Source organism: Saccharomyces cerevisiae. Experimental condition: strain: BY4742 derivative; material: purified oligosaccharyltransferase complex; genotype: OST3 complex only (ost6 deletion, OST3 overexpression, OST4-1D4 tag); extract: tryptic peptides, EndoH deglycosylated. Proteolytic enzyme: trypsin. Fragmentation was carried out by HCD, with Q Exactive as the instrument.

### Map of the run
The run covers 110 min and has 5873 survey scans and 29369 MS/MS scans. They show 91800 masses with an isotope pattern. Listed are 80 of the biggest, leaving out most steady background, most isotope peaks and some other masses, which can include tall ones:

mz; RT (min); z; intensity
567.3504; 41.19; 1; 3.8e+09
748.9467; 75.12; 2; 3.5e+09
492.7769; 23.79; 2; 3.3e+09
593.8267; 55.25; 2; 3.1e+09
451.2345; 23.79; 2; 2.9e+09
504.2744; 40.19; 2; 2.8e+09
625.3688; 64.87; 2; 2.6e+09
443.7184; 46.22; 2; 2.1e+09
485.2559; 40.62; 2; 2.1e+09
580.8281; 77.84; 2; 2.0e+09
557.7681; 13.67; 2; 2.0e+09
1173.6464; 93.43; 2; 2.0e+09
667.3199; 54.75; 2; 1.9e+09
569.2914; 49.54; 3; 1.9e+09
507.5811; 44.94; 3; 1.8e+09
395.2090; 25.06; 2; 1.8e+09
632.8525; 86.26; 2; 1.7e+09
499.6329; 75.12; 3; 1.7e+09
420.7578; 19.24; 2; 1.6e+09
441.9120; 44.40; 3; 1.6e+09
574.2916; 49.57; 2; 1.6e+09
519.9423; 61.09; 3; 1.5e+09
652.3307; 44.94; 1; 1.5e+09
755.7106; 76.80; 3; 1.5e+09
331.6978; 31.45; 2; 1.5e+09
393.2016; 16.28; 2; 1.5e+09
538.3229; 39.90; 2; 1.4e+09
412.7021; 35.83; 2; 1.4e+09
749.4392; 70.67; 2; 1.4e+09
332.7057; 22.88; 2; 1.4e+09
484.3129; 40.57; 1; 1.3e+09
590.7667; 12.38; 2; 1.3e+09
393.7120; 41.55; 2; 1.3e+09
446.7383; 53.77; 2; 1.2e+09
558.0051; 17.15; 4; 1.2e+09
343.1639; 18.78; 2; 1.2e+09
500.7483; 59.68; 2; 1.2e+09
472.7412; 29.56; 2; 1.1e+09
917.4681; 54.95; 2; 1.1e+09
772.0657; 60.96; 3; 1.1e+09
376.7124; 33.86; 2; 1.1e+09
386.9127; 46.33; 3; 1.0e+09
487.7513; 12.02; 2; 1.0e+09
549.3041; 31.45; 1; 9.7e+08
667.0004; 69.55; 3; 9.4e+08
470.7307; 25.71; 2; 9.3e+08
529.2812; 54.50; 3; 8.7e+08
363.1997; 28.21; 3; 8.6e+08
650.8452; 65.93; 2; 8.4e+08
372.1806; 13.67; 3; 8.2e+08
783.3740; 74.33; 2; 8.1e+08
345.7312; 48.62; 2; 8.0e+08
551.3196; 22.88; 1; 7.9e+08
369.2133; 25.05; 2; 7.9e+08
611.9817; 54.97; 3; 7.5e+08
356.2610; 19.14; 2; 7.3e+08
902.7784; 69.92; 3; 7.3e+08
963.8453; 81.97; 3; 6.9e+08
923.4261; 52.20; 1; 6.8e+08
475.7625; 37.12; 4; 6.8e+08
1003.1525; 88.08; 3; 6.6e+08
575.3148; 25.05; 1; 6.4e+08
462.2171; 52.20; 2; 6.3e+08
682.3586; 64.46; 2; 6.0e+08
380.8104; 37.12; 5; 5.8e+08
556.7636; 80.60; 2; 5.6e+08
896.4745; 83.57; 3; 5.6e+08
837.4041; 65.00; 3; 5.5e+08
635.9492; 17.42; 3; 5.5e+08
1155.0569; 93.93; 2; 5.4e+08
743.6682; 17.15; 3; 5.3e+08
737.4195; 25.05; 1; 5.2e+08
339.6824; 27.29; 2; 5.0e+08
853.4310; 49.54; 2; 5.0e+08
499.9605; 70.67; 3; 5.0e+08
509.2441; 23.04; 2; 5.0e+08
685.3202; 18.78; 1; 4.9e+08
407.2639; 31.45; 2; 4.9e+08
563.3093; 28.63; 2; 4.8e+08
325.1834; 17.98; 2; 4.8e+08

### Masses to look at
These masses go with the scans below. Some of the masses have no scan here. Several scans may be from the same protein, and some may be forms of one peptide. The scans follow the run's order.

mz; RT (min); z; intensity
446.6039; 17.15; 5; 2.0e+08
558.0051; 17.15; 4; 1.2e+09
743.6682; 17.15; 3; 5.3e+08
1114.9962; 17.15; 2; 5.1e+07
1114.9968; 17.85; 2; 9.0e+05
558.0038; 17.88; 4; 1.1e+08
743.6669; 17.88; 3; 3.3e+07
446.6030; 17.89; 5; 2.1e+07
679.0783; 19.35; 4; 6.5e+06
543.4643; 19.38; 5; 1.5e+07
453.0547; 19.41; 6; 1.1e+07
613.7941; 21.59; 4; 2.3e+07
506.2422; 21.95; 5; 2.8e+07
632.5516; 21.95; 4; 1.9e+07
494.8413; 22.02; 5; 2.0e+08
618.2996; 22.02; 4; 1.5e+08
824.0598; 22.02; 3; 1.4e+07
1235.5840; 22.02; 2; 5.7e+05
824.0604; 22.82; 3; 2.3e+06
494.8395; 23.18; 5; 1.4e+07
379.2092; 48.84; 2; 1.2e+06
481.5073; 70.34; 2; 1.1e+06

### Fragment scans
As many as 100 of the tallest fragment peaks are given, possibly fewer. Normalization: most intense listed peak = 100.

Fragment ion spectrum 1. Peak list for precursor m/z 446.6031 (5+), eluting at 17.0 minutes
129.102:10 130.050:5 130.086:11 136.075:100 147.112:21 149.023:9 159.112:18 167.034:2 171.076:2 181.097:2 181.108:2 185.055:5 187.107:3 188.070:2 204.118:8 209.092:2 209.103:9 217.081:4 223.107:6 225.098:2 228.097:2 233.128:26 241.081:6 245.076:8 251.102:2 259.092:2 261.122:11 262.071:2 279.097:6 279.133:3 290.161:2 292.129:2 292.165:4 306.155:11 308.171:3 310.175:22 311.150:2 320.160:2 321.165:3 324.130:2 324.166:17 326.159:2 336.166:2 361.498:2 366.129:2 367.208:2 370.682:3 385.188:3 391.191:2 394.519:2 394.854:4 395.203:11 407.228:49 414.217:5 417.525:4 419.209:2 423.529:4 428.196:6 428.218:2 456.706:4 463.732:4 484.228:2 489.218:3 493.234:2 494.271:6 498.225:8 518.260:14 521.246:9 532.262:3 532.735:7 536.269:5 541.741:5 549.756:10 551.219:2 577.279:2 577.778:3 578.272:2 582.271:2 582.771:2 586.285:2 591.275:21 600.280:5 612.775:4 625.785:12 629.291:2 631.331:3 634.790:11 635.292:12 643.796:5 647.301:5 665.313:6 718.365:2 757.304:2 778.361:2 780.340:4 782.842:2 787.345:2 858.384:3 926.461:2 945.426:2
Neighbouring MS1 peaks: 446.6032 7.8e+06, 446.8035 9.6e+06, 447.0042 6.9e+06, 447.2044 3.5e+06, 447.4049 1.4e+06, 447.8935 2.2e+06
Assignments: 147.112: y1 | 310.175: y2 | 407.228: y3 | 204.118: y3^2 | 536.269: y4 | 665.313: y5 | 780.340: y6 | 187.107: b2 | 324.166: b3 | 395.203: b4 | 494.271: b5 | 631.331: b6 | 718.365: b7 | 428.218: b8^2 | 926.461: b9 | 463.732: b9^2 | 521.246: b10^2 | 549.756: b11^2 | 600.280: b12^2 | 643.796: b13^2 | 782.842: b15^2 | 129.102: y1-H2O | 130.086: y1-NH3 | 292.165: y2-H2O | 518.260: y4-H2O | 647.301: y5-H2O | 306.155: b3-H2O | 419.209: b8-H2O^2 | 591.275: b12-H2O^2 | 634.790: b13-H2O^2 | 159.112: a2 | 367.208: a4 | 181.108: internal HA-CO | 209.103: internal HA | 217.081: internal DE-CO | 223.107: internal SY-CO | 225.098: internal HS | 233.128: internal PY-CO | 241.081: internal EE-H2O | 245.076: internal DE | 251.102: internal SY | 259.092: internal EE | 261.122: internal PY | 279.097: internal YD | 308.171: internal VHA | 324.130: internal HAD | 366.129: internal SYD | 136.075: imm Y | 635.292: b13-H2O^2 M+1
First choice: SVHAVHSHADGTSYDEEPYK
Match probability: 0.99
Source protein: Dolichyl-diphosphooligosaccharide--protein glycosyltransferase subunit WBP1 (WBP1, P33767)

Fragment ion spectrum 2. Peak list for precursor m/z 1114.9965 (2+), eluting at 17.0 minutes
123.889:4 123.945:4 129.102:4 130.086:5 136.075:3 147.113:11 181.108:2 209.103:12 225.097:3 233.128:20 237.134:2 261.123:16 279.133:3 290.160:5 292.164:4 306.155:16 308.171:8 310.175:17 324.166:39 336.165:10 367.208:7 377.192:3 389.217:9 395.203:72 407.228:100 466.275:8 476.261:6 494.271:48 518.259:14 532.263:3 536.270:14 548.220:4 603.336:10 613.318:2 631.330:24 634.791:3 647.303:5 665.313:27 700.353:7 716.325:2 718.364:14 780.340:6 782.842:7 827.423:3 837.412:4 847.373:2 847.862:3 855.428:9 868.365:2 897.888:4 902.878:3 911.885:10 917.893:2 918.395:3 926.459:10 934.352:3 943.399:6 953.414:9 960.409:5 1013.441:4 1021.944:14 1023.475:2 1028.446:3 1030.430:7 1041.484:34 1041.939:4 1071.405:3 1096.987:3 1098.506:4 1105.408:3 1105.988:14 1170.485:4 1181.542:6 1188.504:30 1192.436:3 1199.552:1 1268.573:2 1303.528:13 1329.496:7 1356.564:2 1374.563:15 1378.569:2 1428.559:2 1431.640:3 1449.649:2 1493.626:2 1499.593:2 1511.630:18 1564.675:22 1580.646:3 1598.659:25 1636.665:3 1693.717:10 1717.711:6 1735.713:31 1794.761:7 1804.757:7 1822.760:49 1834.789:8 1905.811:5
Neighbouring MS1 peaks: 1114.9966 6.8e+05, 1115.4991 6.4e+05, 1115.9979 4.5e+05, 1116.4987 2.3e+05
Same neutral mass as scan 1, at another charge and at about the same time. The peaks in common include that scan's b9, b15^2, y1, y2, y3, y4, y5 and y6.
Assignments: 147.113: y1 | 310.175: y2 | 407.228: y3 | 536.270: y4 | 665.313: y5 | 780.340: y6 | 943.399: y7 | 1030.430: y8 | 1188.504: y10 | 1303.528: y11 | 1374.563: y12 | 1511.630: y13 | 1598.659: y14 | 1735.713: y15 | 868.365: y15^2 | 1834.789: y16 | 917.893: y16^2 | 1905.811: y17 | 953.414: y17^2 | 1021.944: y18^2 | 324.166: b3 | 395.203: b4 | 494.271: b5 | 631.330: b6 | 718.364: b7 | 855.428: b8 | 926.459: b9 | 1041.484: b10 | 1098.506: b11 | 1199.552: b12 | 1449.649: b14 | 1564.675: b15 | 782.842: b15^2 | 1693.717: b16 | 1822.760: b17 | 911.885: b17^2 | 960.409: b18^2 | 1041.939: b19^2 | 129.102: y1-H2O | 130.086: y1-NH3 | 292.164: y2-H2O | 389.217: y3-H2O | 518.259: y4-H2O | 647.303: y5-H2O | 1170.485: y10-H2O | 1356.564: y12-H2O | 1493.626: y13-H2O | 1580.646: y14-H2O | 1717.711: y15-H2O | 306.155: b3-H2O | 377.192: b4-H2O | 476.261: b5-H2O | 613.318: b6-H2O | 700.353: b7-H2O | 837.412: b8-H2O | 1023.475: b10-H2O | 1181.542: b12-H2O | 1268.573: b13-H2O | 634.791: b13-H2O^2 | 1431.640: b14-H2O | 716.325: b14-H2O^2 | 1804.757: b17-H2O | 902.878: b17-H2O^2 | 367.208: a4 | 466.275: a5 | 603.336: a6 | 827.423: a8 | 1794.761: a17 | 1105.988: precursor-H2O^2 | 181.108: internal HA-CO | 209.103: internal HA | 225.097: internal HS | 233.128: internal PY-CO | 237.134: internal VH | 261.123: internal PY | 308.171: internal VHA | 136.075: imm Y | 918.395: y16^2 M+1
First choice: SVHAVHSHADGTSYDEEPYK
Match probability: 0.99
Source protein: Dolichyl-diphosphooligosaccharide--protein glycosyltransferase subunit WBP1 (WBP1, P33767)

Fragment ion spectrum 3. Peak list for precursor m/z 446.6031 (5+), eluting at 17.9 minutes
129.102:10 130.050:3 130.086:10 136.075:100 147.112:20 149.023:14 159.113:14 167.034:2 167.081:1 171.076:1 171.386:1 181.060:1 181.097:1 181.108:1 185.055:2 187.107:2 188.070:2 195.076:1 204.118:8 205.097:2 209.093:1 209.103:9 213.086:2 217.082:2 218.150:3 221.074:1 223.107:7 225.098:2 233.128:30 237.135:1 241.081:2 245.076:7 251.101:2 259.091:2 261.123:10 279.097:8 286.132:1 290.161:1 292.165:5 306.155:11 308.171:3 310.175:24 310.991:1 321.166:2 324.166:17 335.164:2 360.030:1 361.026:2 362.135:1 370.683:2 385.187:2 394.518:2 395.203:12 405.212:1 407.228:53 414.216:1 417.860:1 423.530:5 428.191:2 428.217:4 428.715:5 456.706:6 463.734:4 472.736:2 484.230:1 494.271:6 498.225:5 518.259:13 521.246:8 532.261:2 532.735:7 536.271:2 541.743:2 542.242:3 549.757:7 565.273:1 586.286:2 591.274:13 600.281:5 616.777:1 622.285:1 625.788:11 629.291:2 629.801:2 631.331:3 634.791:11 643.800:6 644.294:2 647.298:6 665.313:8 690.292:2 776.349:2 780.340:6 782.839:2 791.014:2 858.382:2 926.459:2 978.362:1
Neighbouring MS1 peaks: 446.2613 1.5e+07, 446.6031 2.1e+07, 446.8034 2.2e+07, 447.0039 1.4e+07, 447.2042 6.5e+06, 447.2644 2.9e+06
The same precursor as scan 1. The peaks in common include scan 1's b15^2, y1, y2, y3, y3^2, y4, y5 and y6.
Assignments: 147.112: y1 | 310.175: y2 | 407.228: y3 | 204.118: y3^2 | 536.271: y4 | 665.313: y5 | 780.340: y6 | 187.107: b2 | 324.166: b3 | 395.203: b4 | 494.271: b5 | 631.331: b6 | 428.217: b8^2 | 926.459: b9 | 463.734: b9^2 | 521.246: b10^2 | 549.757: b11^2 | 600.281: b12^2 | 643.800: b13^2 | 782.839: b15^2 | 129.102: y1-H2O | 130.086: y1-NH3 | 292.165: y2-H2O | 518.259: y4-H2O | 647.298: y5-H2O | 306.155: b3-H2O | 591.274: b12-H2O^2 | 634.791: b13-H2O^2 | 159.113: a2 | 181.108: internal HA-CO | 209.103: internal HA | 217.082: internal DE-CO | 223.107: internal SY-CO | 225.098: internal HS | 233.128: internal PY-CO | 237.135: internal VH | 241.081: internal EE-H2O | 245.076: internal DE | 251.101: internal SY | 259.091: internal EE | 261.123: internal PY | 279.097: internal YD | 308.171: internal VHA | 136.075: imm Y
First choice: SVHAVHSHADGTSYDEEPYK
Match probability: 0.99
Source protein: Dolichyl-diphosphooligosaccharide--protein glycosyltransferase subunit WBP1 (WBP1, P33767)

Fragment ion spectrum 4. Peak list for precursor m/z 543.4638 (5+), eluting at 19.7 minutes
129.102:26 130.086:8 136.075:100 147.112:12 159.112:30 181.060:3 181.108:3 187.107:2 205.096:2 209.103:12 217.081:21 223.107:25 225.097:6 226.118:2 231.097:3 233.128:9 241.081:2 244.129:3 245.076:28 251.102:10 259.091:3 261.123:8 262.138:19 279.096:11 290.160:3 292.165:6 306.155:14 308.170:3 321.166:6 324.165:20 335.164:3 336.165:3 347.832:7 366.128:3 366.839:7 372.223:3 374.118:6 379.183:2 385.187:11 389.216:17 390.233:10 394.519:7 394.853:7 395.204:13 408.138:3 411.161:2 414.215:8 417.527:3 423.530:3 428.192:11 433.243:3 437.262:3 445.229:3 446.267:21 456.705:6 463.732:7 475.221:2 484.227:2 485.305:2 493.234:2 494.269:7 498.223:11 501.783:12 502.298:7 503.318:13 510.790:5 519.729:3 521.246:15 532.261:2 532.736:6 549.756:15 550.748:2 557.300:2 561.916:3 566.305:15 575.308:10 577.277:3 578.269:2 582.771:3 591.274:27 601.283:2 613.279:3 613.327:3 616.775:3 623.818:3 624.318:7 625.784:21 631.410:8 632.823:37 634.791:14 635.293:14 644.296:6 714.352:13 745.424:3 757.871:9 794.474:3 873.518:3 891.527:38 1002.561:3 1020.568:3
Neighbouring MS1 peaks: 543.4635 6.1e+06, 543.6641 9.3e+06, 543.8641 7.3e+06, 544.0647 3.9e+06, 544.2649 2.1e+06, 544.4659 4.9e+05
Relative to scan 1, the neutral mass is about 484.30 Da heavier. The peaks in common include that scan's b2, b3, b4, b5, b9^2, b10^2, b11^2 and y1. Shifted by that mass, divided by the ion's charge: that scan's y2 to 794.474 (y6 here), y3 to 891.527 (y7 here), y3^2 to 446.267 (y7^2 here), y4 to 1020.568 (y8 here).
Assignments: 147.112: y1 | 262.138: y2 | 390.233: y3 | 503.318: y4 | 631.410: y5 | 794.474: y6 | 891.527: y7 | 446.267: y7^2 | 1020.568: y8 | 510.790: y8^2 | 575.308: y9^2 | 632.823: y10^2 | 714.352: y11^2 | 757.871: y12^2 | 187.107: b2 | 324.165: b3 | 395.204: b4 | 494.269: b5 | 463.732: b9^2 | 521.246: b10^2 | 347.832: b10^3 | 549.756: b11^2 | 366.839: b11^3 | 129.102: y1-H2O | 130.086: y1-NH3 | 244.129: y2-H2O | 372.223: y3-H2O | 485.305: y4-H2O | 873.518: y7-H2O | 437.262: y7-H2O^2 | 1002.561: y8-H2O | 501.783: y8-H2O^2 | 566.305: y9-H2O^2 | 623.818: y10-H2O^2 | 306.155: b3-H2O | 591.274: b12-H2O^2 | 634.791: b13-H2O^2 | 159.112: a2 | 181.108: internal HA-CO | 209.103: internal HA | 217.081: internal DE-CO | 223.107: internal SY-CO | 225.097: internal HS | 231.097: internal EE-CO | 233.128: internal PY-CO | 241.081: internal EE-H2O | 245.076: internal DE | 251.102: internal SY | 259.091: internal EE | 261.123: internal PY | 279.096: internal YD | 292.165: internal YK | 308.170: internal VHA | 366.128: internal SYD | 374.118: internal DEE | 389.216: internal PYK | 408.138: internal YDE | 411.161: internal SHAD | 445.229: internal HAVH | 502.298: internal PYKI | 745.424: internal PYKIKD | 136.075: imm Y | 635.293: b13-H2O^2 M+1
First choice: SVHAVHSHADGTSYDEEPYKIKDK
Match probability: 0.99
Source protein: Dolichyl-diphosphooligosaccharide--protein glycosyltransferase subunit WBP1 (WBP1, P33767)

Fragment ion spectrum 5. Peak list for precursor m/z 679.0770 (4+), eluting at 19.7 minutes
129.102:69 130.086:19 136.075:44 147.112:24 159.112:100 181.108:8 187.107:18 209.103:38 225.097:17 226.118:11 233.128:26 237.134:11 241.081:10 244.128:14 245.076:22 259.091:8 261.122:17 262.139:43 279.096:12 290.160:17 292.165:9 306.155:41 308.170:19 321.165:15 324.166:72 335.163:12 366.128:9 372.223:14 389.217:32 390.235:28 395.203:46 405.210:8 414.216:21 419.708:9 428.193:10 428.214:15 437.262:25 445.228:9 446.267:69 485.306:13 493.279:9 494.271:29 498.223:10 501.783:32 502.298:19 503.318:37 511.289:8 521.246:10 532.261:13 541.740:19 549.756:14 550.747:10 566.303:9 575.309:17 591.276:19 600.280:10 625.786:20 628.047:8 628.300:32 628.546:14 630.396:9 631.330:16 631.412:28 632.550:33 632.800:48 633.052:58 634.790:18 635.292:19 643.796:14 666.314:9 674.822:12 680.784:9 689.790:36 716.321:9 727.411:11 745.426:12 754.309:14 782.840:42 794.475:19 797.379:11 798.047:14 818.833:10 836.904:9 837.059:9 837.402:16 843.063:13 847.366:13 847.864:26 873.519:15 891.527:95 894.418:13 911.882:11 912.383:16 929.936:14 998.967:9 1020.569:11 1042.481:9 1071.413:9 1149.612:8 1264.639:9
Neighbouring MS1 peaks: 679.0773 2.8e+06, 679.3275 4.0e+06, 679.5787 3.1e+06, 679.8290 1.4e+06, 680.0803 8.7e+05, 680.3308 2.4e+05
Same neutral mass as scan 4, at another charge and at about the same time. The peaks in common include scan 4's y3, y4, y5, y6, y7, y7^2, y8 and y9^2.
Assignments: 147.112: y1 | 262.139: y2 | 390.235: y3 | 503.318: y4 | 631.412: y5 | 794.475: y6 | 891.527: y7 | 446.267: y7^2 | 1020.569: y8 | 1149.612: y9 | 575.309: y9^2 | 1264.639: y10 | 836.904: y14^2 | 894.418: y15^2 | 929.936: y16^2 | 797.379: y21^3 | 843.063: y22^3 | 632.550: y22^4 | 187.107: b2 | 324.166: b3 | 395.203: b4 | 494.271: b5 | 631.330: b6 | 428.214: b8^2 | 521.246: b10^2 | 549.756: b11^2 | 600.280: b12^2 | 643.796: b13^2 | 782.840: b15^2 | 847.366: b16^2 | 911.882: b17^2 | 129.102: y1-H2O | 130.086: y1-NH3 | 244.128: y2-H2O | 372.223: y3-H2O | 485.306: y4-H2O | 873.519: y7-H2O | 437.262: y7-H2O^2 | 501.783: y8-H2O^2 | 566.303: y9-H2O^2 | 306.155: b3-H2O | 837.402: b8-H2O | 591.276: b12-H2O^2 | 634.790: b13-H2O^2 | 716.321: b14-H2O^2 | 159.112: a2 | 674.822: precursor-NH3^4 | 181.108: internal HA-CO | 209.103: internal HA | 225.097: internal HS | 233.128: internal PY-CO | 237.134: internal VH | 241.081: internal EE-H2O | 245.076: internal DE | 259.091: internal EE | 261.122: internal PY | 279.096: internal YD | 292.165: internal YK | 308.170: internal VHA | 366.128: internal SYD | 389.217: internal PYK | 445.228: internal HAVH | 502.298: internal PYKI | 630.396: internal PYKIK | 745.426: internal PYKIKD | 136.075: imm Y | 632.800: y22^4 M+1 | 633.052: y22^4 M+2 | 635.292: b13-H2O^2 M+1 | 847.864: b16^2 M+1 | 912.383: b17^2 M+1
First choice: SVHAVHSHADGTSYDEEPYKIKDK
Match probability: 0.99
Source protein: Dolichyl-diphosphooligosaccharide--protein glycosyltransferase subunit WBP1 (WBP1, P33767)

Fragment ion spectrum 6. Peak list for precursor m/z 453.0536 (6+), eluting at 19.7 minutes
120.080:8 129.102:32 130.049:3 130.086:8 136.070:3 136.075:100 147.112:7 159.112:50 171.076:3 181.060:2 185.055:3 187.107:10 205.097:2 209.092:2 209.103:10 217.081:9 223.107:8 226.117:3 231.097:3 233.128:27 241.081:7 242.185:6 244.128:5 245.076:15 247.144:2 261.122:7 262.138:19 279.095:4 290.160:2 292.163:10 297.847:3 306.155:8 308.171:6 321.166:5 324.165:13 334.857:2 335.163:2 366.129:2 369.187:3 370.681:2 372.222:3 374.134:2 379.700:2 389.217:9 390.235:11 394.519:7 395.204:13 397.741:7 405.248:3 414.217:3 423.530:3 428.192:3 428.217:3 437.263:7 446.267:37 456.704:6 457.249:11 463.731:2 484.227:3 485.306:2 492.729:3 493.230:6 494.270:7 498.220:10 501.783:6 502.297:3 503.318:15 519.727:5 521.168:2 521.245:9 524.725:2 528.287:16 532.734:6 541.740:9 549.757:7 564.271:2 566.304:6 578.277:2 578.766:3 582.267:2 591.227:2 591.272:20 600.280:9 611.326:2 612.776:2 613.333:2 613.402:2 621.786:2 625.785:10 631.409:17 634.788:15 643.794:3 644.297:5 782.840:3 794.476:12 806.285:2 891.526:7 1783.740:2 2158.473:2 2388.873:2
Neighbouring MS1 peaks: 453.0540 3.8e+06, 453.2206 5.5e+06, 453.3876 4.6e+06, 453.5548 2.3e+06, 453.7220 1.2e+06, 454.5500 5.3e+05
Same neutral mass as scan 5, at another charge and at about the same time. The peaks in common include scan 5's y1, y2, y3, y4, y5, y6, y7 and y7^2.
Assignments: 147.112: y1 | 262.138: y2 | 390.235: y3 | 503.318: y4 | 631.409: y5 | 794.476: y6 | 397.741: y6^2 | 891.526: y7 | 446.267: y7^2 | 297.847: y7^3 | 187.107: b2 | 324.165: b3 | 395.204: b4 | 494.270: b5 | 428.217: b8^2 | 463.731: b9^2 | 521.245: b10^2 | 549.757: b11^2 | 600.280: b12^2 | 643.794: b13^2 | 782.840: b15^2 | 129.102: y1-H2O | 130.086: y1-NH3 | 244.128: y2-H2O | 372.222: y3-H2O | 485.306: y4-H2O | 613.402: y5-H2O | 437.263: y7-H2O^2 | 501.783: y8-H2O^2 | 566.304: y9-H2O^2 | 306.155: b3-H2O | 591.272: b12-H2O^2 | 634.788: b13-H2O^2 | 159.112: a2 | 209.103: internal HA | 217.081: internal DE-CO | 233.128: internal PY-CO | 242.185: internal KI | 245.076: internal DE | 261.122: internal PY | 279.095: internal YD | 292.163: internal YK | 308.171: internal VHA | 366.129: internal SYD | 389.217: internal PYK | 405.248: internal YKI | 136.075: imm Y
First choice: SVHAVHSHADGTSYDEEPYKIKDK
Match probability: 0.99
Source protein: Dolichyl-diphosphooligosaccharide--protein glycosyltransferase subunit WBP1 (WBP1, P33767)

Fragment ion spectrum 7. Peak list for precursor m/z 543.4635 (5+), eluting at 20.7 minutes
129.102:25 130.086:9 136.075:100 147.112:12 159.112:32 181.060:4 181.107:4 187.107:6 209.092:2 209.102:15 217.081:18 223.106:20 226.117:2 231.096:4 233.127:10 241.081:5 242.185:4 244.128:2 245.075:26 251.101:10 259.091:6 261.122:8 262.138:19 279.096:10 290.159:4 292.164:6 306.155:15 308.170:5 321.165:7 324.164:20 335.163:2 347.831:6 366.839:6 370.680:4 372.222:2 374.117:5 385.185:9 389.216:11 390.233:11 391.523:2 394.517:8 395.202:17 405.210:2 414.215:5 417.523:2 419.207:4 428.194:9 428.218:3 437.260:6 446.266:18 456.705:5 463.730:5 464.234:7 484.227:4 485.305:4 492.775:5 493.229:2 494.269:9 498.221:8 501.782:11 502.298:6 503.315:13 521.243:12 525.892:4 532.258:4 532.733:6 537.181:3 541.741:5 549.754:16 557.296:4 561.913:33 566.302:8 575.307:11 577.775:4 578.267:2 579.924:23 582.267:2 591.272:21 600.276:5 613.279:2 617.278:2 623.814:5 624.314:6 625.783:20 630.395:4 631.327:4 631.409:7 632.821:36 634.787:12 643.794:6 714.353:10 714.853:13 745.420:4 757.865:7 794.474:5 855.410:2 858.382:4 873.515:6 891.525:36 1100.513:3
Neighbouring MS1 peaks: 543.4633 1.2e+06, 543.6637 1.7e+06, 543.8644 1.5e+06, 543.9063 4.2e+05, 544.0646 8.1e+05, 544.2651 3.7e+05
Same precursor as scan 4. Shared peaks include that scan's y5, y6, y7, y7^2, y9^2, y10^2, y11^2 and y12^2.
Assignments: 147.112: y1 | 262.138: y2 | 390.233: y3 | 503.315: y4 | 631.409: y5 | 794.474: y6 | 891.525: y7 | 446.266: y7^2 | 575.307: y9^2 | 632.821: y10^2 | 714.353: y11^2 | 757.865: y12^2 | 187.107: b2 | 324.164: b3 | 395.202: b4 | 494.269: b5 | 631.327: b6 | 855.410: b8 | 463.730: b9^2 | 521.243: b10^2 | 347.831: b10^3 | 549.754: b11^2 | 366.839: b11^3 | 600.276: b12^2 | 643.794: b13^2 | 129.102: y1-H2O | 130.086: y1-NH3 | 244.128: y2-H2O | 372.222: y3-H2O | 485.305: y4-H2O | 873.515: y7-H2O | 437.260: y7-H2O^2 | 501.782: y8-H2O^2 | 566.302: y9-H2O^2 | 623.814: y10-H2O^2 | 624.314: y10-NH3^2 | 306.155: b3-H2O | 419.207: b8-H2O^2 | 591.272: b12-H2O^2 | 634.787: b13-H2O^2 | 159.112: a2 | 181.107: internal HA-CO | 209.102: internal HA | 217.081: internal DE-CO | 223.106: internal SY-CO | 231.096: internal EE-CO | 233.127: internal PY-CO | 241.081: internal EE-H2O | 242.185: internal KI | 245.075: internal DE | 251.101: internal SY | 259.091: internal EE | 261.122: internal PY | 279.096: internal YD | 292.164: internal YK | 308.170: internal VHA | 374.117: internal DEE | 389.216: internal PYK | 502.298: internal PYKI | 537.181: internal YDEE | 630.395: internal PYKIK | 745.420: internal PYKIKD | 136.075: imm Y | 714.853: y11^2 M+1
First choice: SVHAVHSHADGTSYDEEPYKIKDK
Match probability: 0.99
Source protein: Dolichyl-diphosphooligosaccharide--protein glycosyltransferase subunit WBP1 (WBP1, P33767)

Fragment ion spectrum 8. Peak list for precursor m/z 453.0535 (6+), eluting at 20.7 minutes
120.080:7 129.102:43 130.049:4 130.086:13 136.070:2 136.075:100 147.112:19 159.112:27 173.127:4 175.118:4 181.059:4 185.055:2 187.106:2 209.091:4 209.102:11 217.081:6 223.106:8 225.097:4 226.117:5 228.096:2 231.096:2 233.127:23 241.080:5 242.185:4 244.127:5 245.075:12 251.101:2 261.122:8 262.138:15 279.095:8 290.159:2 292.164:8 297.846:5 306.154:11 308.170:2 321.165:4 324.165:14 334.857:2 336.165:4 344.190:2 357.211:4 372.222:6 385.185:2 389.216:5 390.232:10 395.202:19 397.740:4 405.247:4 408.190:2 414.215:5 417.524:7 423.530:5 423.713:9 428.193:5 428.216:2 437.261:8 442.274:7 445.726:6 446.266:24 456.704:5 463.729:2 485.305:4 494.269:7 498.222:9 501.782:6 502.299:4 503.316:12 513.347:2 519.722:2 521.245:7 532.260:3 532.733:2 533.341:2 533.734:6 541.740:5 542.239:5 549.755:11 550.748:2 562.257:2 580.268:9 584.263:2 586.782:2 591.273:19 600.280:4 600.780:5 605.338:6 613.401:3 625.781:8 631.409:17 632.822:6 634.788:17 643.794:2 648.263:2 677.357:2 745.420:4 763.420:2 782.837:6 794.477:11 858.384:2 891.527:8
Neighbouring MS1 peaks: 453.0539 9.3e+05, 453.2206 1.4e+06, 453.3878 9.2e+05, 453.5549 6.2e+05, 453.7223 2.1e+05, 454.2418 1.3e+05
Same precursor as scan 6. Recurring here: that scan's y3, y4, y5, y6, y6^2, y7, y7^2 and y7^3.
Assignments: 147.112: y1 | 262.138: y2 | 390.232: y3 | 503.316: y4 | 631.409: y5 | 794.477: y6 | 397.740: y6^2 | 891.527: y7 | 446.266: y7^2 | 297.846: y7^3 | 632.822: y10^2 | 187.106: b2 | 324.165: b3 | 395.202: b4 | 494.269: b5 | 428.216: b8^2 | 463.729: b9^2 | 521.245: b10^2 | 549.755: b11^2 | 600.280: b12^2 | 643.794: b13^2 | 782.837: b15^2 | 129.102: y1-H2O | 130.086: y1-NH3 | 244.127: y2-H2O | 372.222: y3-H2O | 485.305: y4-H2O | 613.401: y5-H2O | 437.261: y7-H2O^2 | 501.782: y8-H2O^2 | 306.154: b3-H2O | 591.273: b12-H2O^2 | 634.788: b13-H2O^2 | 159.112: a2 | 209.102: internal HA | 217.081: internal DE-CO | 223.106: internal SY-CO | 225.097: internal HS | 233.127: internal PY-CO | 242.185: internal KI | 245.075: internal DE | 251.101: internal SY | 261.122: internal PY | 279.095: internal YD | 292.164: internal YK | 308.170: internal VHA | 357.211: internal IKD | 389.216: internal PYK | 405.247: internal YKI | 502.299: internal PYKI | 533.341: internal YKIK | 745.420: internal PYKIKD | 136.075: imm Y | 600.780: b12^2 M+1
First choice: SVHAVHSHADGTSYDEEPYKIKDK
Match probability: 0.99
Source protein: Dolichyl-diphosphooligosaccharide--protein glycosyltransferase subunit WBP1 (WBP1, P33767)

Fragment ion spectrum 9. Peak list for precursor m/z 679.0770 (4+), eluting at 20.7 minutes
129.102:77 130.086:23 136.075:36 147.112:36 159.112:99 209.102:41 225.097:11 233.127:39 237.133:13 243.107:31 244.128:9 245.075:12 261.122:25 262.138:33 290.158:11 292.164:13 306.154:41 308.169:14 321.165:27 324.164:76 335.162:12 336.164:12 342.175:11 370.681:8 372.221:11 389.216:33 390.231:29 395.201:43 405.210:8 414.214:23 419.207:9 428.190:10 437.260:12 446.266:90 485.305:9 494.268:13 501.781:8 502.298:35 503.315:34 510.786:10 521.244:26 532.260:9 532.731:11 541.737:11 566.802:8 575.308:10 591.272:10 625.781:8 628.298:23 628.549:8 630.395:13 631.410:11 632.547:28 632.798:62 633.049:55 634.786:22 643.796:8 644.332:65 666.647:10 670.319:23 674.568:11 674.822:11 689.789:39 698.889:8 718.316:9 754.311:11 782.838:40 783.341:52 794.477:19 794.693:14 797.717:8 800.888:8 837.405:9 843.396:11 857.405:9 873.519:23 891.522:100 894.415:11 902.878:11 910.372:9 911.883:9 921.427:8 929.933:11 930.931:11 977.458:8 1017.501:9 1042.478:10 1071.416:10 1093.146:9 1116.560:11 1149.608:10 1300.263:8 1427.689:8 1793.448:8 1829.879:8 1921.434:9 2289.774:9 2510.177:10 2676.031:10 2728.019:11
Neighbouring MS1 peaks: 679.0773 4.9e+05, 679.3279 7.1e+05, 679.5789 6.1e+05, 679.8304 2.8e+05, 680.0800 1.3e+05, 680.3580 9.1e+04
The same precursor as scan 5. Shared peaks include that scan's y6, y7, y7^2, y9, y9^2, y15^2, y16^2 and y22^4.
Assignments: 147.112: y1 | 262.138: y2 | 390.231: y3 | 503.315: y4 | 631.410: y5 | 794.477: y6 | 891.522: y7 | 446.266: y7^2 | 510.786: y8^2 | 1149.608: y9 | 575.308: y9^2 | 1427.689: y11 | 894.415: y15^2 | 929.933: y16^2 | 632.547: y22^4 | 324.164: b3 | 395.201: b4 | 494.268: b5 | 521.244: b10^2 | 643.796: b13^2 | 782.838: b15^2 | 911.883: b17^2 | 129.102: y1-H2O | 130.086: y1-NH3 | 244.128: y2-H2O | 372.221: y3-H2O | 485.305: y4-H2O | 873.519: y7-H2O | 437.260: y7-H2O^2 | 501.781: y8-H2O^2 | 921.427: y16-NH3^2 | 306.154: b3-H2O | 837.405: b8-H2O | 419.207: b8-H2O^2 | 591.272: b12-H2O^2 | 634.786: b13-H2O^2 | 902.878: b17-H2O^2 | 159.112: a2 | 674.568: precursor-H2O^4 | 674.822: precursor-NH3^4 | 209.102: internal HA | 225.097: internal HS | 233.127: internal PY-CO | 237.133: internal VH | 245.075: internal DE | 261.122: internal PY | 292.164: internal YK | 308.169: internal VHA | 389.216: internal PYK | 502.298: internal PYKI | 630.395: internal PYKIK | 136.075: imm Y | 632.798: y22^4 M+1 | 633.049: y22^4 M+2 | 783.341: b15^2 M+1
First choice: SVHAVHSHADGTSYDEEPYKIKDK
Match probability: 0.99
Source protein: Dolichyl-diphosphooligosaccharide--protein glycosyltransferase subunit WBP1 (WBP1, P33767)

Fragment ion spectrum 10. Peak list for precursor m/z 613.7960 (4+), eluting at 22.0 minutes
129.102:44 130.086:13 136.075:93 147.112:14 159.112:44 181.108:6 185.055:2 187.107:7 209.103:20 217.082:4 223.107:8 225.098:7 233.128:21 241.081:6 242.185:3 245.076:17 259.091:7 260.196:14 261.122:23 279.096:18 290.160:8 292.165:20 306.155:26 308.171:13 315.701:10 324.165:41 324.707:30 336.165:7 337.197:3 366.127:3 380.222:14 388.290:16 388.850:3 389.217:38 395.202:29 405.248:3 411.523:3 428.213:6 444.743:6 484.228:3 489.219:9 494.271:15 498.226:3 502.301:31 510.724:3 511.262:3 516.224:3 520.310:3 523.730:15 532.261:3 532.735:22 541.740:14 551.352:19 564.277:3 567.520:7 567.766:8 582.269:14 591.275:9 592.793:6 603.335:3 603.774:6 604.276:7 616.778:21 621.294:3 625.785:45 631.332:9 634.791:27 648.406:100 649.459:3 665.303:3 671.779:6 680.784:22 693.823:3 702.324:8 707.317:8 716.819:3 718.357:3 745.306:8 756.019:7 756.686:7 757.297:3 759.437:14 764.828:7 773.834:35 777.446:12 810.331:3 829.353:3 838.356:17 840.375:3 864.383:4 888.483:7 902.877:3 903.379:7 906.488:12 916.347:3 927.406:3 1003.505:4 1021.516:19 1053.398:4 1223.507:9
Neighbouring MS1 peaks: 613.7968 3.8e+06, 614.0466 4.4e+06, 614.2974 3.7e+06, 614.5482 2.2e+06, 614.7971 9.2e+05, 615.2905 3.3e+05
Relative to scan 1, this peptide measures about 223.18 Da heavier. Recurring here: scan 1's b2, b3, b4, b5, b6, b7, b8^2 and y1.
Assignments: 147.112: y1 | 260.196: y2 | 388.290: y3 | 551.352: y4 | 648.406: y5 | 324.707: y5^2 | 777.446: y6 | 906.488: y7 | 1021.516: y8 | 511.262: y8^2 | 592.793: y9^2 | 756.019: y20^3 | 187.107: b2 | 324.165: b3 | 395.202: b4 | 494.271: b5 | 631.332: b6 | 718.357: b7 | 428.213: b8^2 | 591.275: b12^2 | 634.791: b13^2 | 773.834: b15^2 | 516.224: b15^3 | 838.356: b16^2 | 902.877: b17^2 | 129.102: y1-H2O | 130.086: y1-NH3 | 242.185: y2-H2O | 759.437: y6-H2O | 380.222: y6-H2O^2 | 888.483: y7-H2O | 444.743: y7-H2O^2 | 1003.505: y8-H2O | 306.155: b3-H2O | 582.269: b12-H2O^2 | 625.785: b13-H2O^2 | 707.317: b14-H2O^2 | 764.828: b15-H2O^2 | 829.353: b16-H2O^2 | 159.112: a2 | 603.335: a6 | 181.108: internal HA-CO | 209.103: internal HA | 217.082: internal DE-CO | 225.098: internal HS | 233.128: internal PY-CO | 241.081: internal EE-H2O | 245.076: internal DE | 259.091: internal EE | 261.122: internal PY | 279.096: internal YD | 292.165: internal YK | 308.171: internal VHA | 366.127: internal SYD | 389.217: internal PYK | 405.248: internal YKI | 502.301: internal PYKI | 136.075: imm Y
First choice: SVHAVHSHAD(-18.01)GTSYDEEPYKIK
Match probability: 0.70
Close rivals: SVHAVHSHADGT(-18.01)SYDEEPYKIK (prob. 0.15)
Source protein: Dolichyl-diphosphooligosaccharide--protein glycosyltransferase subunit WBP1 (WBP1, P33767)

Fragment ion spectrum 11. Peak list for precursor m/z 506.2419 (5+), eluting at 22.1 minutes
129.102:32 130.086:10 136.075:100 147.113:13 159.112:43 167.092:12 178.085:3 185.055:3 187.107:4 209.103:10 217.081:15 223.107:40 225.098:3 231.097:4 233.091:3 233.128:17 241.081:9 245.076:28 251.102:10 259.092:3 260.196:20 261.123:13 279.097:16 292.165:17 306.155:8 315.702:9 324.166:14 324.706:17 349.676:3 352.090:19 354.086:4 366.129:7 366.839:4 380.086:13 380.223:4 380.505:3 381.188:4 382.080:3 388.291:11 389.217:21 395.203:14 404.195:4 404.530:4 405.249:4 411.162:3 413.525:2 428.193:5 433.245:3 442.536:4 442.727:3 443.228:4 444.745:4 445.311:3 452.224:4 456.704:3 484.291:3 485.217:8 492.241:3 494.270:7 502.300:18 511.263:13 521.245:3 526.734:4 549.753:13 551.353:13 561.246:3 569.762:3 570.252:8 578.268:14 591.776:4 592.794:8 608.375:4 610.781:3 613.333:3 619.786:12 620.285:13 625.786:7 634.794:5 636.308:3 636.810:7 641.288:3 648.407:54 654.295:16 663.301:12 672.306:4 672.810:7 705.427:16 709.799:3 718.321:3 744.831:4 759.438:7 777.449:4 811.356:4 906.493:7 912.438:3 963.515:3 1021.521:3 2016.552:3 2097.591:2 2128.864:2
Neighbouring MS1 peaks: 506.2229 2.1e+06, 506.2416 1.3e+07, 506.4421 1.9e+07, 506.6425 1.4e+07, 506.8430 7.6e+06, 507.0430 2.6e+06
Assignments: 147.113: y1 | 260.196: y2 | 388.291: y3 | 551.353: y4 | 648.407: y5 | 324.706: y5^2 | 777.449: y6 | 906.493: y7 | 1021.521: y8 | 511.263: y8^2 | 592.794: y9^2 | 636.308: y10^2 | 187.107: b2 | 324.166: b3 | 395.203: b4 | 494.270: b5 | 912.438: b8 | 492.241: b9^2 | 549.753: b10^2 | 366.839: b10^3 | 578.268: b11^2 | 672.306: b13^2 | 811.356: b15^2 | 129.102: y1-H2O | 130.086: y1-NH3 | 759.438: y6-H2O | 380.223: y6-H2O^2 | 444.745: y7-H2O^2 | 306.155: b3-H2O | 619.786: b12-H2O^2 | 663.301: b13-H2O^2 | 744.831: b14-H2O^2 | 159.112: a2 | 209.103: internal HA | 217.081: internal DE-CO | 223.107: internal SY-CO | 225.098: internal SH | 231.097: internal EE-CO | 233.091: internal SY-H2O | 233.128: internal PY-CO | 241.081: internal EE-H2O | 245.076: internal DE | 251.102: internal SY | 259.092: internal EE | 261.123: internal PY | 279.097: internal YD | 292.165: internal YK | 366.129: internal SYD | 381.188: internal VH(+57.02)S | 389.217: internal PYK | 405.249: internal YKI | 411.162: internal SHAD | 452.224: internal AVH(+57.02)S | 502.300: internal PYKI | 136.075: imm Y | 620.285: b12-H2O^2 M+1
First choice: SVHAVH(+57.02)SHADGTSYDEEPYKIK
Match probability: 0.35
Close rivals: SVHAVHSH(+57.02)ADGTSYDEEPYKIK (prob. 0.35)
Source protein: Dolichyl-diphosphooligosaccharide--protein glycosyltransferase subunit WBP1 (WBP1, P33767), if the peptide is right

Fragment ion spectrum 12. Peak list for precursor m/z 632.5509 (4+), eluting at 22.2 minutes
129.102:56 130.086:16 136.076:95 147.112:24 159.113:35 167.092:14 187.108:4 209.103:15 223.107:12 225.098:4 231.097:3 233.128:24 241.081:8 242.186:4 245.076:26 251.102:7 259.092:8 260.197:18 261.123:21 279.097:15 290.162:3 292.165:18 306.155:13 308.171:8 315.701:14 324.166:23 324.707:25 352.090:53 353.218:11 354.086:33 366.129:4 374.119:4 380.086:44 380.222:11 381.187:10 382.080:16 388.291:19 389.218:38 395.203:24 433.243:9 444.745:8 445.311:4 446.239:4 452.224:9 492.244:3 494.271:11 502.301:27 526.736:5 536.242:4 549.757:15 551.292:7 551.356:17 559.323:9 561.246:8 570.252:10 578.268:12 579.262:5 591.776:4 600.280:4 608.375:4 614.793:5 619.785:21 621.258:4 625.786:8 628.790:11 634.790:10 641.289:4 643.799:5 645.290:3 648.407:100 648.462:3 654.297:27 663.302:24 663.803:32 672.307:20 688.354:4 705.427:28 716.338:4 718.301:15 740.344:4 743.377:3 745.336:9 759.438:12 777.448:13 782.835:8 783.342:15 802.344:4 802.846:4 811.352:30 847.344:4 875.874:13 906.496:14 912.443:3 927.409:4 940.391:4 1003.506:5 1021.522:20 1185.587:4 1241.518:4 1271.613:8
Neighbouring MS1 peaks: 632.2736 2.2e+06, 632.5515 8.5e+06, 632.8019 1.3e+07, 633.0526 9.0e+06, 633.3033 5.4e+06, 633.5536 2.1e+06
Against scan 8, the neutral mass is about 186.10 Da lighter. Shared peaks include scan 8's b2, b3, b4, b5 and y1.
Assignments: 147.112: y1 | 260.197: y2 | 388.291: y3 | 551.356: y4 | 648.407: y5 | 324.707: y5^2 | 777.448: y6 | 906.496: y7 | 1021.522: y8 | 1271.613: y10 | 187.108: b2 | 324.166: b3 | 395.203: b4 | 494.271: b5 | 688.354: b6 | 912.443: b8 | 492.244: b9^2 | 549.757: b10^2 | 578.268: b11^2 | 628.790: b12^2 | 672.307: b13^2 | 811.352: b15^2 | 875.874: b16^2 | 940.391: b17^2 | 129.102: y1-H2O | 130.086: y1-NH3 | 242.186: y2-H2O | 759.438: y6-H2O | 380.222: y6-H2O^2 | 444.745: y7-H2O^2 | 1003.506: y8-H2O | 306.155: b3-H2O | 619.785: b12-H2O^2 | 663.302: b13-H2O^2 | 802.344: b15-H2O^2 | 159.113: a2 | 209.103: internal HA | 223.107: internal SY-CO | 225.098: internal SH | 231.097: internal EE-CO | 233.128: internal PY-CO | 241.081: internal EE-H2O | 245.076: internal DE | 251.102: internal SY | 259.092: internal EE | 261.123: internal PY | 279.097: internal YD | 292.165: internal YK | 308.171: internal VHA | 366.129: internal SYD | 374.119: internal DEE | 381.187: internal VH(+57.02)S | 389.218: internal PYK | 452.224: internal AVH(+57.02)S | 502.301: internal PYKI | 136.076: imm Y | 663.803: b13-H2O^2 M+1 | 802.846: b15-H2O^2 M+1
First choice: SVHAVH(+57.02)SHADGTSYDEEPYKIK
Match probability: 0.55
Close rivals: SVHAVHSH(+57.02)ADGTSYDEEPYKIK (prob. 0.10); SVH(+57.02)AVHSHADGTSYDEEPYKIK (prob. 0.10)
Source protein: Dolichyl-diphosphooligosaccharide--protein glycosyltransferase subunit WBP1 (WBP1, P33767), if the peptide is right

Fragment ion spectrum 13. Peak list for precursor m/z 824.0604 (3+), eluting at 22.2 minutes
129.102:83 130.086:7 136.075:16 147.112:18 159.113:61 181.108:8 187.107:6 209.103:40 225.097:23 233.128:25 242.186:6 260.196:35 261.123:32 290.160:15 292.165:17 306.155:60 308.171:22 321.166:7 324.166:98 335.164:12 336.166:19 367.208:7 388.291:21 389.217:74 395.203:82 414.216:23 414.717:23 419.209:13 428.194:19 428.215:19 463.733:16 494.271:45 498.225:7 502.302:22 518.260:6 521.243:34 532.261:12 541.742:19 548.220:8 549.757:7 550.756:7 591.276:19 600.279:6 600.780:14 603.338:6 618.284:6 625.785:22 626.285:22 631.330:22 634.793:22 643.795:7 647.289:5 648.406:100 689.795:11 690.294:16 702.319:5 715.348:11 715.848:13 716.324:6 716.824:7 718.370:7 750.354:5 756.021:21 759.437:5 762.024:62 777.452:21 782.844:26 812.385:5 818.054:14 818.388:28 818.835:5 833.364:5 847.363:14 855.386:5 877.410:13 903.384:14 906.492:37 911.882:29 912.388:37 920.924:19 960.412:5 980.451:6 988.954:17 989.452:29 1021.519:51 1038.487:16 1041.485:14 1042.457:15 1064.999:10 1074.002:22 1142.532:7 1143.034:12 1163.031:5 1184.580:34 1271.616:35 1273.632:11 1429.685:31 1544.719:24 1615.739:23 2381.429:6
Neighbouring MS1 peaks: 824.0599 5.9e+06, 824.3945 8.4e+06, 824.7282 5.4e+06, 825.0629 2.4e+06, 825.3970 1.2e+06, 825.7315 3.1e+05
Against scan 1, the neutral mass is about 241.18 Da heavier. The peaks in common include that scan's b8^2, b9^2, b10^2, b11^2, b12^2, b13^2, b15^2 and y1. Moved by the same mass: that scan's y3 to 648.406 (y5 here), y4 to 777.452 (y6 here), y5 to 906.492 (y7 here), y6 to 1021.519 (y8 here).
Assignments: 147.112: y1 | 260.196: y2 | 388.291: y3 | 648.406: y5 | 777.452: y6 | 906.492: y7 | 1021.519: y8 | 1184.580: y9 | 1271.616: y10 | 1429.685: y12 | 715.348: y12^2 | 1544.719: y13 | 1615.739: y14 | 988.954: y17^2 | 1038.487: y18^2 | 1074.002: y19^2 | 1142.532: y20^2 | 762.024: y20^3 | 187.107: b2 | 324.166: b3 | 395.203: b4 | 494.271: b5 | 631.330: b6 | 718.370: b7 | 428.215: b8^2 | 463.733: b9^2 | 1041.485: b10 | 521.243: b10^2 | 549.757: b11^2 | 600.279: b12^2 | 643.795: b13^2 | 782.844: b15^2 | 847.363: b16^2 | 911.882: b17^2 | 960.412: b18^2 | 129.102: y1-H2O | 130.086: y1-NH3 | 242.186: y2-H2O | 759.437: y6-H2O | 1064.999: y19-H2O^2 | 306.155: b3-H2O | 419.209: b8-H2O^2 | 591.276: b12-H2O^2 | 634.793: b13-H2O^2 | 716.324: b14-H2O^2 | 159.113: a2 | 367.208: a4 | 603.338: a6 | 818.054: precursor-H2O^3 | 818.388: precursor-NH3^3 | 181.108: internal HA-CO | 209.103: internal HA | 225.097: internal HS | 233.128: internal PY-CO | 261.123: internal PY | 292.165: internal YK | 308.171: internal VHA | 389.217: internal PYK | 502.302: internal PYKI | 518.260: internal EPYK | 136.075: imm Y | 715.848: y12^2 M+1 | 716.824: b14-H2O^2 M+1 | 912.388: b17^2 M+1 | 989.452: y17^2 M+1 | 1143.034: y20^2 M+1
First choice: SVHAVHSHADGTSYDEEPYKIK
Match probability: 0.99
Source protein: Dolichyl-diphosphooligosaccharide--protein glycosyltransferase subunit WBP1 (WBP1, P33767)

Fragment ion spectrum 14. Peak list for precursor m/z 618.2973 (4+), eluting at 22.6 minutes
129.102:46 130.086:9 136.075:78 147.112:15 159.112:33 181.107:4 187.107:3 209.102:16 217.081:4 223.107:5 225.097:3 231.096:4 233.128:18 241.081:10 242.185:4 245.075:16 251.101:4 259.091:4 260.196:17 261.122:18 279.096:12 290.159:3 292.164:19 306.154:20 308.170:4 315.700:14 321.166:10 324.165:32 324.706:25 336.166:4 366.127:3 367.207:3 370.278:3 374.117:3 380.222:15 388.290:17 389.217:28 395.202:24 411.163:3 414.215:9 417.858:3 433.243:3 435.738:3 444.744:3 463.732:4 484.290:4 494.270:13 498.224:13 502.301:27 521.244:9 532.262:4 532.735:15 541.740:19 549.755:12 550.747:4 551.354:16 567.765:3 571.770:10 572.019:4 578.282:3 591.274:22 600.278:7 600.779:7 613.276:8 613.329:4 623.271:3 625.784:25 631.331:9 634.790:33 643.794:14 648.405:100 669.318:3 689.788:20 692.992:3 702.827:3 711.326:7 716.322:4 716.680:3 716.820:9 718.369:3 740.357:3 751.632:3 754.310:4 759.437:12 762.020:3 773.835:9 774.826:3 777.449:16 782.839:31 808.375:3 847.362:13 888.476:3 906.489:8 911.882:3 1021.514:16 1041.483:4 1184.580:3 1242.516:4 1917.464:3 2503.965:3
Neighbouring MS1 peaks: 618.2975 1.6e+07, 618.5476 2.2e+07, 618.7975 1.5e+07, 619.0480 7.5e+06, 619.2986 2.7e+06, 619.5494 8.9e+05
The same neutral mass as scan 13, in a different charge state and at about the same time. Recurring here: that scan's y2, y3, y5, y6, y7, y8, y9 and y20^3.
Assignments: 147.112: y1 | 260.196: y2 | 388.290: y3 | 551.354: y4 | 648.405: y5 | 324.706: y5^2 | 777.449: y6 | 906.489: y7 | 1021.514: y8 | 1184.580: y9 | 808.375: y14^2 | 762.020: y20^3 | 571.770: y20^4 | 187.107: b2 | 324.165: b3 | 395.202: b4 | 494.270: b5 | 631.331: b6 | 463.732: b9^2 | 1041.483: b10 | 521.244: b10^2 | 549.755: b11^2 | 600.278: b12^2 | 643.794: b13^2 | 782.839: b15^2 | 847.362: b16^2 | 911.882: b17^2 | 129.102: y1-H2O | 130.086: y1-NH3 | 242.185: y2-H2O | 370.278: y3-H2O | 759.437: y6-H2O | 380.222: y6-H2O^2 | 888.476: y7-H2O | 444.744: y7-H2O^2 | 306.154: b3-H2O | 591.274: b12-H2O^2 | 634.790: b13-H2O^2 | 716.322: b14-H2O^2 | 773.835: b15-H2O^2 | 159.112: a2 | 367.207: a4 | 181.107: internal HA-CO | 209.102: internal HA | 217.081: internal DE-CO | 223.107: internal SY-CO | 225.097: internal HS | 231.096: internal EE-CO | 233.128: internal PY-CO | 241.081: internal EE-H2O | 245.075: internal DE | 251.101: internal SY | 259.091: internal EE | 261.122: internal PY | 279.096: internal YD | 292.164: internal YK | 308.170: internal VHA | 366.127: internal SYD | 374.117: internal DEE | 389.217: internal PYK | 411.163: internal SHAD | 502.301: internal PYKI | 136.075: imm Y | 572.019: y20^4 M+1 | 600.779: b12^2 M+1
First choice: SVHAVHSHADGTSYDEEPYKIK
Match probability: 0.99
Source protein: Dolichyl-diphosphooligosaccharide--protein glycosyltransferase subunit WBP1 (WBP1, P33767)

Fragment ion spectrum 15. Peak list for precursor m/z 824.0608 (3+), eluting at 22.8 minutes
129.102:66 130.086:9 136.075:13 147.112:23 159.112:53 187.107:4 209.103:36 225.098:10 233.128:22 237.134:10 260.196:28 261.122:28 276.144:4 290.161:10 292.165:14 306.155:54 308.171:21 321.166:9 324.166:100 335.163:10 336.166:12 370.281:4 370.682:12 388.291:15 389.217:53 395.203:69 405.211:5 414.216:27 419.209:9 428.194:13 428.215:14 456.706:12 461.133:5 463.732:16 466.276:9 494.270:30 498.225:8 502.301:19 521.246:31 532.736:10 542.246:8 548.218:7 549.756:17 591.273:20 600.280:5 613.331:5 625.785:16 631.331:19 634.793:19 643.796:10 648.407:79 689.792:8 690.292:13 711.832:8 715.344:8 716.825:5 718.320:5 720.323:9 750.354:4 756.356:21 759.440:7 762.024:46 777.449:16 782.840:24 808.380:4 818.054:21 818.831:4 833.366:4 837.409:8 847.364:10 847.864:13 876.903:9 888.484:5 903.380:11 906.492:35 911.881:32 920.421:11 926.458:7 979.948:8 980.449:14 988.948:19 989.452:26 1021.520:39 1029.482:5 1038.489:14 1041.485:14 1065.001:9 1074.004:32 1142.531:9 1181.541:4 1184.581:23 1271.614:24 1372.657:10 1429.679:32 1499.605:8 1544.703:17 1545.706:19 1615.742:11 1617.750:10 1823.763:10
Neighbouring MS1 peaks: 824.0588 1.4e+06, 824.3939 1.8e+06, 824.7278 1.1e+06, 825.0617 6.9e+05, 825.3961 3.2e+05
The same neutral mass as scan 14, at another charge and at about the same time. Recurring here: scan 14's y3, y5, y6, y7, y8, y9, y14^2 and y20^3.
Assignments: 147.112: y1 | 260.196: y2 | 388.291: y3 | 648.407: y5 | 777.449: y6 | 906.492: y7 | 1021.520: y8 | 1184.581: y9 | 1271.614: y10 | 1372.657: y11 | 1429.679: y12 | 715.344: y12^2 | 1544.703: y13 | 1615.742: y14 | 808.380: y14^2 | 876.903: y15^2 | 920.421: y16^2 | 988.948: y17^2 | 1038.489: y18^2 | 1074.004: y19^2 | 1142.531: y20^2 | 762.024: y20^3 | 187.107: b2 | 324.166: b3 | 395.203: b4 | 494.270: b5 | 631.331: b6 | 428.215: b8^2 | 926.458: b9 | 463.732: b9^2 | 1041.485: b10 | 521.246: b10^2 | 549.756: b11^2 | 600.280: b12^2 | 643.796: b13^2 | 782.840: b15^2 | 847.364: b16^2 | 911.881: b17^2 | 129.102: y1-H2O | 130.086: y1-NH3 | 370.281: y3-H2O | 759.440: y6-H2O | 888.484: y7-H2O | 979.948: y17-H2O^2 | 1029.482: y18-H2O^2 | 1065.001: y19-H2O^2 | 306.155: b3-H2O | 837.409: b8-H2O | 419.209: b8-H2O^2 | 1181.541: b12-H2O | 591.273: b12-H2O^2 | 634.793: b13-H2O^2 | 159.112: a2 | 466.276: a5 | 818.054: precursor-H2O^3 | 209.103: internal HA | 225.098: internal HS | 233.128: internal PY-CO | 237.134: internal VH | 261.122: internal PY | 292.165: internal YK | 308.171: internal VHA | 389.217: internal PYK | 502.301: internal PYKI | 136.075: imm Y | 847.864: b16^2 M+1 | 980.449: y17-H2O^2 M+1 | 989.452: y17^2 M+1 | 1545.706: y13 M+1
First choice: SVHAVHSHADGTSYDEEPYKIK
Match probability: 0.99
Source protein: Dolichyl-diphosphooligosaccharide--protein glycosyltransferase subunit WBP1 (WBP1, P33767)

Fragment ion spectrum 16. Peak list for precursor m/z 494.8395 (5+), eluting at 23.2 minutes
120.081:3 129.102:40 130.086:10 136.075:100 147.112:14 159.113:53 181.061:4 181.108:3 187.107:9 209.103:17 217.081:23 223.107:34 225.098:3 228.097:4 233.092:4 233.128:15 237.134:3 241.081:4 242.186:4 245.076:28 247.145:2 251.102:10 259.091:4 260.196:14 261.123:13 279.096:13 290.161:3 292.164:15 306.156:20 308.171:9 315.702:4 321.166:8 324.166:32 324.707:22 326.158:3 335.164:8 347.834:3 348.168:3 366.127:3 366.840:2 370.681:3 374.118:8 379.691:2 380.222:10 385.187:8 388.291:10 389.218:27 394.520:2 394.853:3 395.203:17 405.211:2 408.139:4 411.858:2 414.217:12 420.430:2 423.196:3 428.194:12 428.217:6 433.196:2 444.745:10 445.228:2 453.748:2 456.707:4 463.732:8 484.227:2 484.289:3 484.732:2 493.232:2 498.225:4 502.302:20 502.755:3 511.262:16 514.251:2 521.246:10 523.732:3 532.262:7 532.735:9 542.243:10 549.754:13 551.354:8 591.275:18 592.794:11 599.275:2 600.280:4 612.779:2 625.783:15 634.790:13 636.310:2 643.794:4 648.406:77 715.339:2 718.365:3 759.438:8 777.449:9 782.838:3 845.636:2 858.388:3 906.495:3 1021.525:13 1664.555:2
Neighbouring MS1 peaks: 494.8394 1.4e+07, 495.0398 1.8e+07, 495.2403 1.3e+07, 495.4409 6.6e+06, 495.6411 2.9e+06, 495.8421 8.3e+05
The same neutral mass as scan 15, in a different charge state and at about the same time. Recurring here: that scan's y1, y2, y3, y5, y6, y7, y8 and y12^2.
Assignments: 147.112: y1 | 260.196: y2 | 388.291: y3 | 551.354: y4 | 648.406: y5 | 324.707: y5^2 | 777.449: y6 | 906.495: y7 | 453.748: y7^2 | 1021.525: y8 | 511.262: y8^2 | 592.794: y9^2 | 636.310: y10^2 | 715.339: y12^2 | 187.107: b2 | 324.166: b3 | 395.203: b4 | 718.365: b7 | 428.217: b8^2 | 463.732: b9^2 | 521.246: b10^2 | 347.834: b10^3 | 549.754: b11^2 | 366.840: b11^3 | 600.280: b12^2 | 643.794: b13^2 | 782.838: b15^2 | 129.102: y1-H2O | 130.086: y1-NH3 | 242.186: y2-H2O | 759.438: y6-H2O | 380.222: y6-H2O^2 | 444.745: y7-H2O^2 | 306.156: b3-H2O | 591.275: b12-H2O^2 | 634.790: b13-H2O^2 | 159.113: a2 | 181.108: internal HA-CO | 209.103: internal HA | 217.081: internal DE-CO | 223.107: internal SY-CO | 225.098: internal HS | 233.092: internal SY-H2O | 233.128: internal PY-CO | 237.134: internal VH | 241.081: internal EE-H2O | 245.076: internal DE | 251.102: internal SY | 259.091: internal EE | 261.123: internal PY | 279.096: internal YD | 292.164: internal YK | 308.171: internal VHA | 366.127: internal SYD | 374.118: internal DEE | 389.218: internal PYK | 408.139: internal YDE | 433.196: internal HSHA | 445.228: internal HAVH | 502.302: internal PYKI | 136.075: imm Y | 348.168: b10^3 M+1
First choice: SVHAVHSHADGTSYDEEPYKIK
Match probability: 0.98
Source protein: Dolichyl-diphosphooligosaccharide--protein glycosyltransferase subunit WBP1 (WBP1, P33767)

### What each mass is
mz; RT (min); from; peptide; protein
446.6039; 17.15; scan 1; SVHAVHSHADGTSYDEEPYK; WBP1
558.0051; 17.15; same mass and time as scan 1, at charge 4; SVHAVHSHADGTSYDEEPYK; WBP1
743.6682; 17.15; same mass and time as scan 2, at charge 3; SVHAVHSHADGTSYDEEPYK; WBP1
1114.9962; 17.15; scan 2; SVHAVHSHADGTSYDEEPYK; WBP1
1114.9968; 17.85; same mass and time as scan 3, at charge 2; SVHAVHSHADGTSYDEEPYK; WBP1
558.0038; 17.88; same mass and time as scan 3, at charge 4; SVHAVHSHADGTSYDEEPYK; WBP1
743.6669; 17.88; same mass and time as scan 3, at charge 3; SVHAVHSHADGTSYDEEPYK; WBP1
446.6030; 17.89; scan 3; SVHAVHSHADGTSYDEEPYK; WBP1
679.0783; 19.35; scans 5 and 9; SVHAVHSHADGTSYDEEPYKIKDK; WBP1
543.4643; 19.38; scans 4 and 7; SVHAVHSHADGTSYDEEPYKIKDK; WBP1
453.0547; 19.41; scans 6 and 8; SVHAVHSHADGTSYDEEPYKIKDK; WBP1
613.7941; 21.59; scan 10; SVHAVHSHAD(-18.01)GTSYDEEPYKIK (site uncertain); WBP1
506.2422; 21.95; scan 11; SVHAVH(+57.02)SHADGTSYDEEPYKIK (only a guess); WBP1, if the peptide is right
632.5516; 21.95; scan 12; SVHAVH(+57.02)SHADGTSYDEEPYKIK (uncertain); WBP1, if the peptide is right
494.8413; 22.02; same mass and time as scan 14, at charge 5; SVHAVHSHADGTSYDEEPYKIK; WBP1
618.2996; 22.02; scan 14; SVHAVHSHADGTSYDEEPYKIK; WBP1
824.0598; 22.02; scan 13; SVHAVHSHADGTSYDEEPYKIK; WBP1
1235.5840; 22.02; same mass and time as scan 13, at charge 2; SVHAVHSHADGTSYDEEPYKIK; WBP1
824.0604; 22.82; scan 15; SVHAVHSHADGTSYDEEPYKIK; WBP1
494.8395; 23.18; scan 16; SVHAVHSHADGTSYDEEPYKIK; WBP1
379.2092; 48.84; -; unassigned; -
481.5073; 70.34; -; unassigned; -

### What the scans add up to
- Scans 1, 2, 3, 4, 5, 6, 7, 8, 9, 10, 13, 14, 15 and 16: 3 peptides of Dolichyl-diphosphooligosaccharide--protein glycosyltransferase subunit WBP1 (WBP1, P33767). These scans cover residues 266-289 of its 430 residues. Scans 11 and 12 may belong here too.